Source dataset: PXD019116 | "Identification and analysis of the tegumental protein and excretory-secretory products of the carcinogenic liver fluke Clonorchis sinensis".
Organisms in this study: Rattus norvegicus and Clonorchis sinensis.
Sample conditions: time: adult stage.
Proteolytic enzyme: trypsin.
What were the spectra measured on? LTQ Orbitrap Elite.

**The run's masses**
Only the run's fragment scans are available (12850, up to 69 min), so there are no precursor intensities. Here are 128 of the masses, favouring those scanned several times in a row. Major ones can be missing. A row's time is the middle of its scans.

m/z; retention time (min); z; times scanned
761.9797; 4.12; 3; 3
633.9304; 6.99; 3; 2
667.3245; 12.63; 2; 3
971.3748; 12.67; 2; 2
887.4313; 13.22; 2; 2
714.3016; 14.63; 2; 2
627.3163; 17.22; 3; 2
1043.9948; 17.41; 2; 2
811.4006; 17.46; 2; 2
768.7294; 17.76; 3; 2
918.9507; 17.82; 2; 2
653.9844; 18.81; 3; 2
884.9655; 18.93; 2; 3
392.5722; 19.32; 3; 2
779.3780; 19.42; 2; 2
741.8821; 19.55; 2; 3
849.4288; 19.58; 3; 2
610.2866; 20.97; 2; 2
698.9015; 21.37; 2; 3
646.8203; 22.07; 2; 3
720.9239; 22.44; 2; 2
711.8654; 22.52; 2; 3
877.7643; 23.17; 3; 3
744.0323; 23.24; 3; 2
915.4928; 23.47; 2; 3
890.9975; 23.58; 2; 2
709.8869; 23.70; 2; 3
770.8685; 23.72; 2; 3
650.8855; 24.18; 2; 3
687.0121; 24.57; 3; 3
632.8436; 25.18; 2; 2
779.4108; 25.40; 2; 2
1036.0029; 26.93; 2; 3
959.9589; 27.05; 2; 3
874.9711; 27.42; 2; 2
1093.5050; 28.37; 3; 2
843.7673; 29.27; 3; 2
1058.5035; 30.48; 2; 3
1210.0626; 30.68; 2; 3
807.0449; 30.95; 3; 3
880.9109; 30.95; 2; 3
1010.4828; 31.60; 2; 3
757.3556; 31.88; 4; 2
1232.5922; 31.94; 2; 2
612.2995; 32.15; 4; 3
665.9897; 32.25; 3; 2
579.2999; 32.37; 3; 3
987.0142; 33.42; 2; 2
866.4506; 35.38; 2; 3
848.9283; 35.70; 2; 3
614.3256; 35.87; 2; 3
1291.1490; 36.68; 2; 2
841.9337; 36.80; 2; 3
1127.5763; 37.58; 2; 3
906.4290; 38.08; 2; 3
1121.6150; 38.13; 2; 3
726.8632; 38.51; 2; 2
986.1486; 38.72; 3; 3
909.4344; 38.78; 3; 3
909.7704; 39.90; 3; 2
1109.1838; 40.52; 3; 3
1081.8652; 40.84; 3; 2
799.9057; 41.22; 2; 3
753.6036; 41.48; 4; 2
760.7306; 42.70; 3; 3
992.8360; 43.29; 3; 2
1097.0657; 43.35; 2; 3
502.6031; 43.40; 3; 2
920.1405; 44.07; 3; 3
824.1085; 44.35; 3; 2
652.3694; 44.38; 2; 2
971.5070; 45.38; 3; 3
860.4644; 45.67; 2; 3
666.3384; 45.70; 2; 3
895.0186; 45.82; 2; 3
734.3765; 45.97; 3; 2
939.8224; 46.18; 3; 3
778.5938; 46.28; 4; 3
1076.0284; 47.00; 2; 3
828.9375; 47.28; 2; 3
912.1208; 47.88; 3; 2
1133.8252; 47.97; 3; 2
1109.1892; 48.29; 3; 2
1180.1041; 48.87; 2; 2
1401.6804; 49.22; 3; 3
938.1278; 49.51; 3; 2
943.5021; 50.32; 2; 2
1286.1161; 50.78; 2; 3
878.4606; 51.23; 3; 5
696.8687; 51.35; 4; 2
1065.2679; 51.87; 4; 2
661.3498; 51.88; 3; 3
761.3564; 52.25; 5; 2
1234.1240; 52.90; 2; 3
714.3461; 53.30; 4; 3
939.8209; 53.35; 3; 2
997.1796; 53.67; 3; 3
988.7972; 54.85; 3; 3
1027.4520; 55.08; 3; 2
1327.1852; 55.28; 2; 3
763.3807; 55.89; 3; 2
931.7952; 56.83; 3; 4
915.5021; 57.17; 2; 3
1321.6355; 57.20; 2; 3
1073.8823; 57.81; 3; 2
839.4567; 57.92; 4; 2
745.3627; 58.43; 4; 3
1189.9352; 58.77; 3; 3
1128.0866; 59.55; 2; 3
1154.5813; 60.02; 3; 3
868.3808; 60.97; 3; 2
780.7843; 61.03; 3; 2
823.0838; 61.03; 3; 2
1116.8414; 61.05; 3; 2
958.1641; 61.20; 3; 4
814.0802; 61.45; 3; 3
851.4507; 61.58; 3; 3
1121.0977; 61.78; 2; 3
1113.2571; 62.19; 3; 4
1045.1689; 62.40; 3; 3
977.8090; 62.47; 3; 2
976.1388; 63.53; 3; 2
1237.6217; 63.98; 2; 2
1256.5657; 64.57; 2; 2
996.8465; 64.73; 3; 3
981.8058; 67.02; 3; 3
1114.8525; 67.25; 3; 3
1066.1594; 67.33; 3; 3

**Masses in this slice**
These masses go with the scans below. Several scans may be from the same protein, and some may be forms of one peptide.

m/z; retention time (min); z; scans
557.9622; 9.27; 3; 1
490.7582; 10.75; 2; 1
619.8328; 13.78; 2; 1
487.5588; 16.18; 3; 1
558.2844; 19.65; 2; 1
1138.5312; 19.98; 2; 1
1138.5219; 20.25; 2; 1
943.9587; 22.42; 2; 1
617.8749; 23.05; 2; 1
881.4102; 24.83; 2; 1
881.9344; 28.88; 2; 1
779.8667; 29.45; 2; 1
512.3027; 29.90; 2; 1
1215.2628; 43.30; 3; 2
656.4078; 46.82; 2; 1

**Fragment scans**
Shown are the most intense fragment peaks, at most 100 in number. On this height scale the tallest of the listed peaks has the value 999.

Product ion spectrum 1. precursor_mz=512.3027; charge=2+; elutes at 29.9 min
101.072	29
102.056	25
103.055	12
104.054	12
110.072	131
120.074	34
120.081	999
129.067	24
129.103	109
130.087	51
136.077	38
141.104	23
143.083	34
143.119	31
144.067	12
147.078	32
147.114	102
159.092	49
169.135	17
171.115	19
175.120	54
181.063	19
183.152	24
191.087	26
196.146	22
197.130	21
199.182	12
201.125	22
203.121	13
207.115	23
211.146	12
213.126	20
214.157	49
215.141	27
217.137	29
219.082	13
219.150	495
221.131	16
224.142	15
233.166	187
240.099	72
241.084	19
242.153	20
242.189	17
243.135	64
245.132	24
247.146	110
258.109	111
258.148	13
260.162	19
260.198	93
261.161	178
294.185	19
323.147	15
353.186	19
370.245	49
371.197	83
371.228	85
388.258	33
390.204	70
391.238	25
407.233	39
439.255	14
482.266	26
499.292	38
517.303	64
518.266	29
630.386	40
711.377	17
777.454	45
Potential peptides:
- FVFLEQLK: 0.99
Fragment matches:
120.081	imm. F
219.150	a2
233.166	internal-FL-28
261.161	internal-FL
258.109	internal-EQ
247.146	b2
129.103	y1-18
147.114	y1
260.198	y2
371.228	y3-17
371.197	internal-LEQ
240.099	internal-EQ-18
390.204	internal-FLE
243.135	internal-LE
517.303	y4
130.087	y1-17
370.245	y3-18
214.157	internal-QL-28
777.454	y6
630.386	y5
499.292	y4-18
388.258	y3
518.266	internal-FLEQ
101.072	imm. Q
215.141	internal-LE-28
102.056	imm. E
242.153	internal-QL
353.186	internal-LEQ-18
242.189	y2-18

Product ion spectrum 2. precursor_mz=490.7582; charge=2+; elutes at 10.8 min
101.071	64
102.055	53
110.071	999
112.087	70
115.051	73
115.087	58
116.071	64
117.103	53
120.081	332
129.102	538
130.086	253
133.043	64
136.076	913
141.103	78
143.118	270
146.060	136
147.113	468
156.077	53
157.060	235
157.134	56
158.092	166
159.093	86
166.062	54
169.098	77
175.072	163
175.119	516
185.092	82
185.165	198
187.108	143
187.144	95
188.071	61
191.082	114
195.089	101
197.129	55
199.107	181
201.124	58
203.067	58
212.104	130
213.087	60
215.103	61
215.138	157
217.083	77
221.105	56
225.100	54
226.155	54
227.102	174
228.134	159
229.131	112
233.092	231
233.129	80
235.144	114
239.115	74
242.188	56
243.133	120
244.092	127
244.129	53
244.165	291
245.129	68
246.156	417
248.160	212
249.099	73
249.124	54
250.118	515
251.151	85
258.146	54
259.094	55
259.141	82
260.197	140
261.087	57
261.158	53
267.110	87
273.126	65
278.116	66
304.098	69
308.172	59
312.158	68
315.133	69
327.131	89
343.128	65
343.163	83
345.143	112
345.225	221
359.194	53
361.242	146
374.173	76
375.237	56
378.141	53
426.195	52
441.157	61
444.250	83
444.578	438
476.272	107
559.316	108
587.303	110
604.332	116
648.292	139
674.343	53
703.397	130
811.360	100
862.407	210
Potential peptides:
- NYVQDTLK: 0.98
Fragment matches:
136.076	imm. Y
129.102	y1-18
250.118	a2
147.113	y1
130.086	y1-17
361.242	y3
260.197	y2
703.397	y6
604.332	y5
345.143	internal-QDT
587.303	y5-17
476.272	y4
327.131	internal-QDT-18
343.163	internal-VQD
278.116	b2
101.071	imm. Q
261.087	b2-17
242.188	y2-18

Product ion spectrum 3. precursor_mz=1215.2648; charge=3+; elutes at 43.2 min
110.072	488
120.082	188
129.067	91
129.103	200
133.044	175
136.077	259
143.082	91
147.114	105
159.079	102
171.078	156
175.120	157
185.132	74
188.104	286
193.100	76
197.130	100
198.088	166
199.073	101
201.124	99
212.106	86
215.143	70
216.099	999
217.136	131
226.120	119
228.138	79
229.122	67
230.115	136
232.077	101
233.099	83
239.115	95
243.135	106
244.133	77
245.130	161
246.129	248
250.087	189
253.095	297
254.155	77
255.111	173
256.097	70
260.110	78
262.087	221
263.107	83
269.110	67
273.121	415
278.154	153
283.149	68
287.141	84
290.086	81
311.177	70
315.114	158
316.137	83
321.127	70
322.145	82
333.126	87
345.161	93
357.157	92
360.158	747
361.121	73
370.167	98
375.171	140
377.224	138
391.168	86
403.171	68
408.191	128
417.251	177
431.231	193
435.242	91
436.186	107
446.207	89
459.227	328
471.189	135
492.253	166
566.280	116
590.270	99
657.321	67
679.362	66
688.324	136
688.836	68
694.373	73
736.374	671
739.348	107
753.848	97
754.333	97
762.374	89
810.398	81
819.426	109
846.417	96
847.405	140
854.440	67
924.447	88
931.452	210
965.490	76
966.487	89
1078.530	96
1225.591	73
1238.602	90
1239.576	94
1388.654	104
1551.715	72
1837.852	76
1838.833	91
Potential peptides:
- NTGYFDDKPVTHMIASASAAGVATC(cam)ITQPFDVMK: 0.90
Fragment matches:
216.099	b2
360.158	internal-PFD
736.374	y6
110.072	imm. H
273.121	b3
459.227	internal-PFDV
188.104	a2
136.077	imm. Y
129.103	y1-18
120.082	imm. F
133.044	imm. C(cam)
255.111	b3-18
492.253	y4
198.088	b2-18
245.130	a3
315.114	internal-ATC(cam)-18
278.154	y2
375.171	internal-TC(cam)I
847.405	y7-17
377.224	y3
230.115	internal-ASA
688.324	b12(2+)
408.191	a4
566.280	internal-PVTHM
436.186	b4
147.114	y1
199.073	b2-17
590.270	internal-PFDVM
753.848	b13(2+)
846.417	y7-18
1238.602	y10
966.487	y8 isotope
446.207	internal-ATC(cam)I
333.126	internal-ATC(cam)
212.106	internal-ASA-18
810.398	y15-18(2+)
228.138	internal-AGV
965.490	y8
256.097	b3-17
679.362	internal-PVTHMI

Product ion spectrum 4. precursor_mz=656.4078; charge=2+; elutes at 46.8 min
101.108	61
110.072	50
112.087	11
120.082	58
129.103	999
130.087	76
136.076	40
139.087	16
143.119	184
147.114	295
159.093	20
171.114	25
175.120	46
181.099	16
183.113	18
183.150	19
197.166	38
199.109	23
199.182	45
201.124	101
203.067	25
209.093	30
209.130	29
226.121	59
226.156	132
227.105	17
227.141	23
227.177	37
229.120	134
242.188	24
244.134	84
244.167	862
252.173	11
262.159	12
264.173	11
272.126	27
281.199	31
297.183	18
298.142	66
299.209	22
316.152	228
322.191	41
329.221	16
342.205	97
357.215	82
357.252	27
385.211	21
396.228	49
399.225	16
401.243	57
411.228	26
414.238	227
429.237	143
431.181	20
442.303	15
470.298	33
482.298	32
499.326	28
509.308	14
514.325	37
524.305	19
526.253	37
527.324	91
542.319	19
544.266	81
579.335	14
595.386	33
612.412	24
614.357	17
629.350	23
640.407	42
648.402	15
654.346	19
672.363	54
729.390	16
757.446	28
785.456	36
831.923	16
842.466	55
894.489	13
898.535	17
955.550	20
Potential peptides:
- GLKDILSDLIPK: 0.99
Fragment matches:
129.103	y1-18
244.167	y2
147.114	y1
316.152	internal-LSD
414.238	b4
143.119	a2
429.237	internal-DILS
226.156	y2-18
342.205	internal-DIL
527.324	b5
357.215	internal-LKD
130.087	y1-17
298.142	internal-LSD-18
101.108	imm. K
842.466	b8
396.228	b4-18
640.407	b6
470.298	internal-LKDI
281.199	b3-18
499.326	a5
357.252	y3
171.114	b2
612.412	a6
227.141	y2-17
299.209	b3
955.550	b9
509.308	b5-18

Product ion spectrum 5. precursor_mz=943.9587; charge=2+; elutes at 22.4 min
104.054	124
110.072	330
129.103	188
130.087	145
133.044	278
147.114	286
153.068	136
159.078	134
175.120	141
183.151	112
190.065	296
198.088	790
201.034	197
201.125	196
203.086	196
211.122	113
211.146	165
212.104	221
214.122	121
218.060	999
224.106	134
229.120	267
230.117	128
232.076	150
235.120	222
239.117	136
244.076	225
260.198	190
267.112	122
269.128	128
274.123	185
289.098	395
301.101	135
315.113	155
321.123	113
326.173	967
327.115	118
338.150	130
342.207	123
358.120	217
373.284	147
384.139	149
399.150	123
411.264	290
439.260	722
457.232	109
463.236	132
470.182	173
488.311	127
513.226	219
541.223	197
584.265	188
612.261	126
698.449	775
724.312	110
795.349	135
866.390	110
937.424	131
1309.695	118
Potential peptides:
- GC(cam)ASAMAAAC(cam)THPLDLIK: 0.90
Fragment matches:
218.060	b2
326.173	internal-PLD
698.449	y6
439.260	internal-PLDL
289.098	b3
110.072	imm. H
190.065	a2
147.114	y1
133.044	imm. C(cam)
212.104	internal-ASA-18
358.120	b4-18
260.198	y2
129.103	y1-18
274.123	internal-AMA
470.182	internal-AC(cam)TH
373.284	y3
130.087	y1-17
463.236	internal-HPLD
230.117	internal-ASA
488.311	y4
104.054	imm. M
399.150	internal-C(cam)TH
342.207	internal-LDL
214.122	internal-AAA
1309.695	y12

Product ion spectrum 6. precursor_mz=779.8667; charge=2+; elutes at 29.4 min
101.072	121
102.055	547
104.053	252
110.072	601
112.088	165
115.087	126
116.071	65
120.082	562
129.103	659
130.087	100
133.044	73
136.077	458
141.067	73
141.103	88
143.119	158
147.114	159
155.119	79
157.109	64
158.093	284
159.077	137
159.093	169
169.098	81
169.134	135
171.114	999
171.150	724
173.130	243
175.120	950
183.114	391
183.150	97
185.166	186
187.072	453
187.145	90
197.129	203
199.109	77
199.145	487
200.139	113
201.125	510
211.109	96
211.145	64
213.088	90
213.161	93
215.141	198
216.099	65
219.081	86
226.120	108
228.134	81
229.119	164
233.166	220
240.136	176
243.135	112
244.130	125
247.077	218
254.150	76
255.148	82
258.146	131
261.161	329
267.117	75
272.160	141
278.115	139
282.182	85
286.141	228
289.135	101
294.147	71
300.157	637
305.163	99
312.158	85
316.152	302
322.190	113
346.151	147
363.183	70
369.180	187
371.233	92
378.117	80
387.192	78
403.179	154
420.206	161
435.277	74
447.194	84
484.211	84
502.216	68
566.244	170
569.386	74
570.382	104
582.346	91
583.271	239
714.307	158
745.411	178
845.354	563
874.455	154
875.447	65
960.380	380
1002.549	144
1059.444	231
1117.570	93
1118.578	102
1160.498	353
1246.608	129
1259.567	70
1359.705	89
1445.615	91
Potential peptides:
- IGEVTVDMMYGGMR: 0.99
Fragment matches:
171.114	b2
175.120	y1
300.157	b3
845.354	y7
102.055	imm. E
136.077	imm. Y
960.380	y8
1160.498	y10
316.152	internal-TVD
158.093	y1-17
104.053	imm. M
583.271	y5
1059.444	y9
286.141	internal-GEV
566.244	y5-17
112.088	imm. R-17
420.206	y4
143.119	a2
714.307	y6
403.179	y4-17
272.160	a3
278.115	internal-YGG
289.135	y2-17
447.194	internal-TVDM
378.117	internal-DMM
387.192	internal-GEVT
1259.567	y11
363.183	y3
157.109	y1-18

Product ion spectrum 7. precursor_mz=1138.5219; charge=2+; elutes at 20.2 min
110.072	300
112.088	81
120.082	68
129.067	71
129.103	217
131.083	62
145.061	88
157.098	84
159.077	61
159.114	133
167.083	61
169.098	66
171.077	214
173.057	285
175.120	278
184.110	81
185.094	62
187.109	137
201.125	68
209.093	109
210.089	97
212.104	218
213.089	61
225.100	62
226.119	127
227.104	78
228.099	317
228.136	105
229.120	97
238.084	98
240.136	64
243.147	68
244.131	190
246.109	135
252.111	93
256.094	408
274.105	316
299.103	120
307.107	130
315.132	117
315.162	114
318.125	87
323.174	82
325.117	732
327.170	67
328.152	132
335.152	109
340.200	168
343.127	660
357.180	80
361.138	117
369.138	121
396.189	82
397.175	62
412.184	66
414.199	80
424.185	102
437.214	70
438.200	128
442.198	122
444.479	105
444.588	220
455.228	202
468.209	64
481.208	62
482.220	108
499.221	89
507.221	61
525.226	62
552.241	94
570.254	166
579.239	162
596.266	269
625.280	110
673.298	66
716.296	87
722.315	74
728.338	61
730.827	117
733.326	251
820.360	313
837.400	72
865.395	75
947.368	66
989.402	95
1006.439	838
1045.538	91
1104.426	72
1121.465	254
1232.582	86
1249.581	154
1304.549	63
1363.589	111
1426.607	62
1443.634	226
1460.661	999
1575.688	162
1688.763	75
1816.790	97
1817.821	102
Potential peptides:
- DGTSVGAIDPNKDWSHNFC(cam)R: 0.99
Fragment matches:
1460.661	y11
1006.439	y7
343.127	b4-18
256.094	b3-18
274.105	b3
820.360	y6
110.072	imm. H
173.057	b2
175.120	y1
596.266	y4
1121.465	y8
733.326	y5
1443.634	y11-17
212.104	internal-PN
129.103	internal-VG-28
455.228	internal-DPNK
244.131	internal-KD
340.200	internal-PNK
570.254	b7-18
579.239	y4-17
1575.688	y12
187.109	internal-SV
246.109	a3
159.114	internal-SV-28
442.198	b5-18
361.138	b4
730.827	y11(2+)
335.152	y2
482.220	y3
228.136	internal-VGA
229.120	internal-ID
989.402	y7-17
252.111	internal-HN
499.221	b6-18
145.061	a2
318.125	y2-17
716.296	y5-17
157.098	internal-VG
112.088	imm. R-17
184.110	internal-PN-28
357.180	internal-GAID
1688.763	y13
722.315	y11-17(2+)
129.067	internal-GA
243.147	internal-NK
201.125	internal-ID-28
120.082	imm. F
169.098	internal-SV-18
673.298	y10-18(2+)
525.226	internal-WSHN
185.094	internal-DP-28
225.100	internal-SH
131.083	internal-GT-28
159.077	internal-GT
728.338	internal-PNKDWS
213.089	internal-DP

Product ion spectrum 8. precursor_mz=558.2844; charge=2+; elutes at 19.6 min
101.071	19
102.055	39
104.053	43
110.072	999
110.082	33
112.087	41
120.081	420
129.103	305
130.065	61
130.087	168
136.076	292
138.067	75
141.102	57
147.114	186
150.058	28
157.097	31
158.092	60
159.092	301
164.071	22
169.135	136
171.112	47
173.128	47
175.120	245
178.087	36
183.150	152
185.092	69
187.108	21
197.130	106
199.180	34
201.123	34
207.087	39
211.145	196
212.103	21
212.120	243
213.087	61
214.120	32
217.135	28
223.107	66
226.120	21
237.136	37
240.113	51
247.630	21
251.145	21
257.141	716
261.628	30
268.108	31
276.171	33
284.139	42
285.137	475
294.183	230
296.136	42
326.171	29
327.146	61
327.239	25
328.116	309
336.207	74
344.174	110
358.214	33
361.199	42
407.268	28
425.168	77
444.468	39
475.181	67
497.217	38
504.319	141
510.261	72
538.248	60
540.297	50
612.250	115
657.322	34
Potential peptides:
- HFPDDPLFK: 0.99
Fragment matches:
110.072	imm. H
257.141	a2
285.137	b2
120.081	imm. F
328.116	internal-PDD
129.103	y1-18
294.183	y2
211.145	internal-PL
147.114	y1
130.087	y1-17
183.150	internal-PL-28
504.319	y4
612.250	b5
425.168	internal-PDDP
185.092	internal-PD-28
475.181	internal-FPDD
213.087	internal-PD
497.217	b4
358.214	internal-PLF
276.171	y2-18
326.171	internal-DPL
407.268	y3

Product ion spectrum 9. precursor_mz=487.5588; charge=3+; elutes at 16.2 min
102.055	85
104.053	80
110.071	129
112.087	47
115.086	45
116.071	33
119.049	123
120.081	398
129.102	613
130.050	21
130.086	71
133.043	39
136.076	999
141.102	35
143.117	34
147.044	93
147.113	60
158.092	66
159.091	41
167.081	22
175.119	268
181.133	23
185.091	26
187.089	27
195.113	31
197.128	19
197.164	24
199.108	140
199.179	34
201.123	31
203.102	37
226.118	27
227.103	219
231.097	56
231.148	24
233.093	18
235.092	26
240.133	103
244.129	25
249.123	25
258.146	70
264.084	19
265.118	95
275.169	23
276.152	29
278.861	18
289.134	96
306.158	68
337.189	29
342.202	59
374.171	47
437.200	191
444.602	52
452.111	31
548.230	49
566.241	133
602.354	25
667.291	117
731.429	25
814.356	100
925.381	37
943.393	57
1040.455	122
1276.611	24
Potential peptides:
- YEKPEFTEMMR: 0.99
Fragment matches:
136.076	imm. Y
120.081	imm. F
175.119	y1
227.103	internal-PE
437.200	y3
199.108	internal-PE-28
566.241	y4
1040.455	y8
667.291	y5
240.133	internal-EK-18
814.356	y6
289.134	y2-17
265.118	a2
102.055	imm. E
104.053	imm. M
258.146	internal-EK
306.158	y2
158.092	y1-17
943.393	y7
231.097	internal-TE
548.230	y4-18
374.171	internal-PEF
112.087	imm. R-17
925.381	y7-18
203.102	internal-TE-28
249.123	internal-FT

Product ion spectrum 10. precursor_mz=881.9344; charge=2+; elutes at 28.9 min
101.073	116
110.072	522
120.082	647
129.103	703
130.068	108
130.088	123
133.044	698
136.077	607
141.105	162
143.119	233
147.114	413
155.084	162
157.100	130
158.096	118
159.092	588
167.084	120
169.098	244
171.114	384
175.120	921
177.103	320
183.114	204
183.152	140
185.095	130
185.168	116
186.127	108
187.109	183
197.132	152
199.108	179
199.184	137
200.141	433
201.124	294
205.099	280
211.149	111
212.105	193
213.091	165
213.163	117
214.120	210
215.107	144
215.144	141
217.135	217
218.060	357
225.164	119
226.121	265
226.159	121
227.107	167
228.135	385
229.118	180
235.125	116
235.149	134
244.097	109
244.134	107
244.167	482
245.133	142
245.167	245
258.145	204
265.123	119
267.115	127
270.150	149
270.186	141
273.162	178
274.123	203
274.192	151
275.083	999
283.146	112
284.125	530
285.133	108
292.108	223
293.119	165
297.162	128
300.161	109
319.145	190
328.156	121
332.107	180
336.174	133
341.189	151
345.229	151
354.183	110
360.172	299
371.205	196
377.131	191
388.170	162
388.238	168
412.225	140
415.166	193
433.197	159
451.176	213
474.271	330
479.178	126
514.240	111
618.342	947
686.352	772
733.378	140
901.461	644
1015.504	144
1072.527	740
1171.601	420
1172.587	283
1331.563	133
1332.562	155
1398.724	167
Potential peptides:
- GFC(cam)GGIVGNPADMVNVR: 0.99
Fragment matches:
275.083	internal-C(cam)GG
618.342	y5
175.120	y1
1072.527	y10
133.044	imm. C(cam)
120.082	imm. F
901.461	y8
284.125	internal-PAD
1171.601	y11
228.135	internal-GGI
177.103	a2
205.099	b2
451.176	a5
371.205	y3-17
415.166	internal-PADM
1398.724	y14
388.170	internal-C(cam)GGI
274.192	y2
1015.504	y9
733.378	y6
479.178	b5
158.096	y1-17
514.240	internal-PADMV

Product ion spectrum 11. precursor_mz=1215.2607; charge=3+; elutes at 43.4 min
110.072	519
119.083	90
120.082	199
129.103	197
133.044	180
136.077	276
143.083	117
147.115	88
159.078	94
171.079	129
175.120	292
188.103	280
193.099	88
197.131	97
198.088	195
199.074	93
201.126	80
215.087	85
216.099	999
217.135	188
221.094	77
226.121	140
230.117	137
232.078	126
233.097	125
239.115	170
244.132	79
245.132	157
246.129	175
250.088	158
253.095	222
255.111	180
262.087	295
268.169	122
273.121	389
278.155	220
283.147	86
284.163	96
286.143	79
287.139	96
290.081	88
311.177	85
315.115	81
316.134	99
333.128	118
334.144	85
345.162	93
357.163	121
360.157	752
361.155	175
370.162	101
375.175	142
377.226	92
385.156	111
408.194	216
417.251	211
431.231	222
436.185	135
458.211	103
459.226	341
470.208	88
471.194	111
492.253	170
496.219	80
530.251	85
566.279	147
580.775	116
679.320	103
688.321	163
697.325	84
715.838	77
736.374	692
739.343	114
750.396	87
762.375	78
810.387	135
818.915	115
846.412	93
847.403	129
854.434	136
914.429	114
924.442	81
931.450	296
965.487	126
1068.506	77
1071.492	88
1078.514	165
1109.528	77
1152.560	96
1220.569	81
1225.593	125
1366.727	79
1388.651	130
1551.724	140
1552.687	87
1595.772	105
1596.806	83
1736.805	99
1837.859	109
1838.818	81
The same precursor as scan 3 and at about the same time. The peaks in common include that scan's b4, b12(2+), y1, y2, y3, y4, y6 and y8.
Potential peptides:
- NTGYFDDKPVTHMIASASAAGVATC(cam)ITQPFDVMK: 0.90
Fragment matches:
216.099	b2
360.157	internal-PFD
736.374	y6
110.072	imm. H
273.121	b3
459.226	internal-PFDV
188.103	a2
136.077	imm. Y
278.155	y2
120.082	imm. F
129.103	y1-18
198.088	b2-18
133.044	imm. C(cam)
255.111	b3-18
492.253	y4
688.321	b12(2+)
566.279	internal-PVTHM
375.175	internal-TC(cam)I
230.117	internal-ASA
436.185	b4
810.387	b14(2+)
847.403	y7-17
965.487	y8
357.163	internal-TC(cam)I-18
333.128	internal-ATC(cam)
1595.772	y30-18(2+)
679.320	b12-18(2+)
287.139	internal-SAAG
199.074	b2-17
377.226	y3
147.115	y1
697.325	y12-17(2+)
1220.569	b11-18
315.115	internal-ATC(cam)-18

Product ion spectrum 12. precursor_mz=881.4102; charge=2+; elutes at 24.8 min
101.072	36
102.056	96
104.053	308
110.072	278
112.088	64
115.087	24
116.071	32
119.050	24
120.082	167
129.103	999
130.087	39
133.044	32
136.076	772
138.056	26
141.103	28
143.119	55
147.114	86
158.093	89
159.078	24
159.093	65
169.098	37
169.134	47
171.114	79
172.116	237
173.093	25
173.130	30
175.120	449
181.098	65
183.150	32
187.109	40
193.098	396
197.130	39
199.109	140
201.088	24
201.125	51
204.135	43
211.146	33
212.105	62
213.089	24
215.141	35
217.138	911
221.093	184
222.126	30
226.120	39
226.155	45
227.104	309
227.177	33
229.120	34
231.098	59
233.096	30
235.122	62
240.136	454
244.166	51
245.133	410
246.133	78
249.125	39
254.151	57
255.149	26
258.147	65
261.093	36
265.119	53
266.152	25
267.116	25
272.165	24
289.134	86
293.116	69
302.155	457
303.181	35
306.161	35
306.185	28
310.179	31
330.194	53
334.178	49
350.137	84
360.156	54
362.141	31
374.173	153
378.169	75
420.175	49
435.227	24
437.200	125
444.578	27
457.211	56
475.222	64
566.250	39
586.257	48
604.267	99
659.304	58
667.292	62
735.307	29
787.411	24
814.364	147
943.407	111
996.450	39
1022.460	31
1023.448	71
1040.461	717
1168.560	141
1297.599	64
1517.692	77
Against scan 9, this peptide measures about 301.15 Da heavier. The peaks in common include that scan's y1, y2, y3, y4, y5, y6, y7 and y8.
Potential peptides:
- MLGYEKPEFTEMMR: 0.99
Fragment matches:
217.138	a2
136.076	imm. Y
1040.461	y8
302.155	b3
240.136	internal-EK-18
175.120	y1
245.133	b2
193.098	internal-GY-28
227.104	internal-PE
104.053	imm. M
221.093	internal-GY
120.082	imm. F
374.173	internal-PEF
814.364	y6
1168.560	y9
199.109	internal-PE-28
437.200	y3
943.407	y7
604.267	internal-PEFTE
102.056	imm. E
158.093	y1-17
289.134	y2-17
350.137	internal-GYE
171.114	internal-LG
1517.692	y12
378.169	internal-EFT
293.116	internal-YE
258.147	internal-EK
112.088	imm. R-17
1297.599	y10
475.222	internal-PEFT
667.292	y5
231.098	internal-TE
143.119	internal-LG-28
360.156	internal-EFT-18
265.119	internal-YE-28
334.178	internal-LGY
420.175	y3-17
226.155	internal-KP
566.250	y4
249.125	internal-FT
261.093	internal-EM
306.161	y2
362.141	internal-TEM
233.096	internal-EM-28
735.307	internal-PEFTEM
213.089	internal-TE-18

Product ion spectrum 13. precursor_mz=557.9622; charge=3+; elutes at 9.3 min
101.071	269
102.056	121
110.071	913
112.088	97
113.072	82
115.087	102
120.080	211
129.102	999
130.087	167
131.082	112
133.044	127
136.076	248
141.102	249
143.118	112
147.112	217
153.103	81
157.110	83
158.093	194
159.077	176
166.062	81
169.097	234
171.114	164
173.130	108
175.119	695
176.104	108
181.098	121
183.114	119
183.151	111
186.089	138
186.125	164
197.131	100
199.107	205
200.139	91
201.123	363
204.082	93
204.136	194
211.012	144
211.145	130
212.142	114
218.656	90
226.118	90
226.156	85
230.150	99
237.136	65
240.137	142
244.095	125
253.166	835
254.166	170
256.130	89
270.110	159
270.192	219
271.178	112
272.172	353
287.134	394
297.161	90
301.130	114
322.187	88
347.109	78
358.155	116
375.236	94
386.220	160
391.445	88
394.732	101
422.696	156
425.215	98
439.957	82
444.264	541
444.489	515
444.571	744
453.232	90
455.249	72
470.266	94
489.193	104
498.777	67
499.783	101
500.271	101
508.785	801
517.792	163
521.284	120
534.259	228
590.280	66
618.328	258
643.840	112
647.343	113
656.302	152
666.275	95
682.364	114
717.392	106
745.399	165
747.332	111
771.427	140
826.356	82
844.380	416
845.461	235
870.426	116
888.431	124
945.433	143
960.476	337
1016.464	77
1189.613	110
Potential peptides:
- TGQVPTKDQVNEISR: 0.99
Fragment matches:
175.119	y1
287.134	b3
960.476	y8
101.071	imm. Q
618.328	y5
845.461	y7
158.093	y1-17
159.077	b2
270.110	b3-17
102.056	imm. E
131.082	a2
643.840	y11(2+)
1189.613	y10
717.392	y6
112.088	imm. R-17
375.236	y3
157.110	y1-18

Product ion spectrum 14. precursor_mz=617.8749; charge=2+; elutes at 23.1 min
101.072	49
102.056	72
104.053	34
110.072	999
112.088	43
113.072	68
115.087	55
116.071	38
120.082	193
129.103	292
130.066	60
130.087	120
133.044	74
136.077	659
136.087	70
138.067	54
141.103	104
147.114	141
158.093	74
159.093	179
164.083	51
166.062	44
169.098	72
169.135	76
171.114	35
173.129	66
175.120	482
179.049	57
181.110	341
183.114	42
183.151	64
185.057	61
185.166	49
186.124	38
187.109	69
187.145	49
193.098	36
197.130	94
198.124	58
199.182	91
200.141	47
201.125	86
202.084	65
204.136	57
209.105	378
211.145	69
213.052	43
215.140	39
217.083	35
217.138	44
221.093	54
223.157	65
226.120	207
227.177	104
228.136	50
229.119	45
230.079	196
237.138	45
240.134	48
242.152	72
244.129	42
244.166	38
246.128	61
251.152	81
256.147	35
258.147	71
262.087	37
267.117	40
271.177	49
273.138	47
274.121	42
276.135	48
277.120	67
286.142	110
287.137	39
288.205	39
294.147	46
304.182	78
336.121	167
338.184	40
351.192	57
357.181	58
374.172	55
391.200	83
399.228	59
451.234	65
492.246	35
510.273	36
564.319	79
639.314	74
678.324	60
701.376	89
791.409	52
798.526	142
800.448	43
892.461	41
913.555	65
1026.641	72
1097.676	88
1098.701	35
Potential peptides:
- HAIDGLIQVIR: 0.99
Fragment matches:
110.072	imm. H
175.120	y1
209.105	b2
181.110	a2
798.526	y7
286.142	internal-IDG
1097.676	y10
304.182	b3-18
158.093	y1-17
1026.641	y9
913.555	y8
399.228	internal-IDGL
357.181	internal-AIDG
101.072	imm. Q
271.177	y2-17
112.088	imm. R-17
288.205	y2

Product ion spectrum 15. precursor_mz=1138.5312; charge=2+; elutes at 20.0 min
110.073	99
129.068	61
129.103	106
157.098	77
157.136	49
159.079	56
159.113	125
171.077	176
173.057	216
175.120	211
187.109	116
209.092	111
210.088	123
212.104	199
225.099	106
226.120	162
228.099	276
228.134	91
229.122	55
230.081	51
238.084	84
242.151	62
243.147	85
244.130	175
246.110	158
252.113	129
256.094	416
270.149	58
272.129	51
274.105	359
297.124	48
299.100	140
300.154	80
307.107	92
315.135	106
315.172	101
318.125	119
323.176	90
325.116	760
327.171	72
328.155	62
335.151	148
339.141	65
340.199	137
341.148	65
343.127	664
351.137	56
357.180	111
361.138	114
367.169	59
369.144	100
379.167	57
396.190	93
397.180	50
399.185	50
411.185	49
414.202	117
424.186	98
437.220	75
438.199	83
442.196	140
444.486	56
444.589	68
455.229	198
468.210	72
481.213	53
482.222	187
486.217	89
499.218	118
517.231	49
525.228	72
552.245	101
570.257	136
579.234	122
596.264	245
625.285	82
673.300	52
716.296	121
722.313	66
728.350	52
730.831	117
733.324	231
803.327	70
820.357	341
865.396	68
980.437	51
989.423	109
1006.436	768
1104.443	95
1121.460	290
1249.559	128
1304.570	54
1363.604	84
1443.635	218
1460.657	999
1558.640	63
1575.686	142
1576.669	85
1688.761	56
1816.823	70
Same precursor as scan 7 and at about the same time. The peaks in common include scan 7's y5, y6, y7, y8, y11, y11(2+), y12 and y13.
Potential peptides:
- DGTSVGAIDPNKDWSHNFC(cam)R: 0.99
Fragment matches:
1460.657	y11
1006.436	y7
343.127	b4-18
256.094	b3-18
274.105	b3
820.357	y6
1121.460	y8
596.264	y4
733.324	y5
1443.635	y11-17
173.057	b2
175.120	y1
212.104	internal-PN
455.229	internal-DPNK
482.222	y3
244.130	internal-KD
246.110	a3
335.151	y2
1575.686	y12
442.196	b5-18
340.199	internal-PNK
570.257	b7-18
1249.559	y9
159.113	internal-SV-28
579.234	y4-17
716.296	y5-17
318.125	y2-17
499.218	b6-18
730.831	y11(2+)
187.109	internal-SV
361.138	b4
357.180	internal-GAID
129.103	internal-VG-28
225.099	internal-SH
110.073	imm. H
1104.443	y8-17
228.134	internal-VGA
243.147	internal-NK
1363.604	y10
157.098	internal-VG
803.327	y6-17
1816.823	y15
722.313	y11-17(2+)
339.141	internal-SHN
242.151	internal-GAI
129.068	internal-GA
1688.761	y13
673.300	y10-18(2+)
517.231	b6

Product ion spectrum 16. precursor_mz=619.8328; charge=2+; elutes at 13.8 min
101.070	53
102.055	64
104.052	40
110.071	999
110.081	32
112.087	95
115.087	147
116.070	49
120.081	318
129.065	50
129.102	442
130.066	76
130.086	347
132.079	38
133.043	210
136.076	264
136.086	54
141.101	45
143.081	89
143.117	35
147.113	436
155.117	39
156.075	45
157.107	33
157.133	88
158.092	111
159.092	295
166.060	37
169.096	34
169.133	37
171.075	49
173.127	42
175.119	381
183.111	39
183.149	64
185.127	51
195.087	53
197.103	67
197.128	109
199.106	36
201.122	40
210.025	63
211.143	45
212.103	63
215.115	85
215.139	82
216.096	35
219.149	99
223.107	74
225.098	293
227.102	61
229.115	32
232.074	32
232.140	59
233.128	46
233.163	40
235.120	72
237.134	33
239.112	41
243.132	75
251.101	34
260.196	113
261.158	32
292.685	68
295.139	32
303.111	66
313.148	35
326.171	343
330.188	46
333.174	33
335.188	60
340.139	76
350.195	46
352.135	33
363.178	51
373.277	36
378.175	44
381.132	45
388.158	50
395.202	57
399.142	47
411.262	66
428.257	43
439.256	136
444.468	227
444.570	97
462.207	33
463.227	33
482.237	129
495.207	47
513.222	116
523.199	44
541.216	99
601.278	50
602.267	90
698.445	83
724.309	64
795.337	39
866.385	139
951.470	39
Relative to scan 5, the neutral mass is about 648.25 Da lighter. Shared peaks include scan 5's y1, y2, y3 and y6.
Potential peptides:
- AAC(cam)THPLDLIK: 0.98
Fragment matches:
110.071	imm. H
129.102	y1-18
147.113	y1
130.086	y1-17
326.171	internal-PLD
133.043	imm. C(cam)
115.087	a2
866.385	b8
439.256	internal-PLDL
513.222	a5
260.196	y2
541.216	b5
143.081	b2
698.445	y6
292.685	y5-17(2+)
303.111	b3
399.142	internal-C(cam)TH
381.132	internal-C(cam)TH-18
523.199	b5-18
373.277	y3
463.227	internal-HPLD

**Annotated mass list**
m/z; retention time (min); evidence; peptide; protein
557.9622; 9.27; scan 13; TGQVPTKDQVNEISR; Citrate synthase (A0A8T1MCD1)
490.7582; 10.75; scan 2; NYVQDTLK; Citrate synthase (A0A8T1MCD1)
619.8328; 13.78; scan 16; AAC(cam)THPLDLIK; Solute carrier family 25 (Mitochondrial dicarboxylate transporter) member 10 (G7YNU8)
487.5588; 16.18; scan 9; YEKPEFTEMMR; Citrate synthase (A0A8T1MCD1)
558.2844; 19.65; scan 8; HFPDDPLFK; Citrate synthase (A0A8T1MCD1)
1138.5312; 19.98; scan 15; DGTSVGAIDPNKDWSHNFC(cam)R; Citrate synthase (A0A8T1MCD1)
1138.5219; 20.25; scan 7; DGTSVGAIDPNKDWSHNFC(cam)R; Citrate synthase (A0A8T1MCD1)
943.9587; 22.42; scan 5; GC(cam)ASAMAAAC(cam)THPLDLIK; Solute carrier family 25 (Mitochondrial dicarboxylate transporter) member 10 (G7YNU8)
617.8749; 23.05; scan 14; HAIDGLIQVIR; Solute carrier family 25 (Mitochondrial dicarboxylate transporter) member 10 (G7YNU8)
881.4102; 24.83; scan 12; MLGYEKPEFTEMMR; Citrate synthase (A0A8T1MCD1)
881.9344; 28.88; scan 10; GFC(cam)GGIVGNPADMVNVR; Solute carrier family 25 (Mitochondrial dicarboxylate transporter) member 10 (G7YNU8)
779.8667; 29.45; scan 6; IGEVTVDMMYGGMR; Citrate synthase (A0A8T1MCD1)
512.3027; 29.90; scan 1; FVFLEQLK; Solute carrier family 25 (Mitochondrial dicarboxylate transporter) member 10 (G7YNU8)
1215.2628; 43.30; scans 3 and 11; NTGYFDDKPVTHMIASASAAGVATC(cam)ITQPFDVMK; Solute carrier family 25 (Mitochondrial dicarboxylate transporter) member 10 (G7YNU8)
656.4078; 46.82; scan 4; GLKDILSDLIPK; Citrate synthase (A0A8T1MCD1)

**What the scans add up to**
- Scans 1, 3, 5, 10, 11, 14 and 16: 6 peptides of Solute carrier family 25 (Mitochondrial dicarboxylate transporter) member 10 (CLF_104488, G7YNU8). These scans cover residues 18-35, 110-126, 143-153, 191-224 and 272-279 of its 291 residues.
- Scans 2, 4, 6, 7, 8, 9, 12, 13 and 15: 8 peptides of Citrate synthase (CSKR_105539, A0A8T1MCD1). These scans cover residues 31-42, 59-72, 124-138, 222-255, 329-336 and 366-374 of its 465 residues.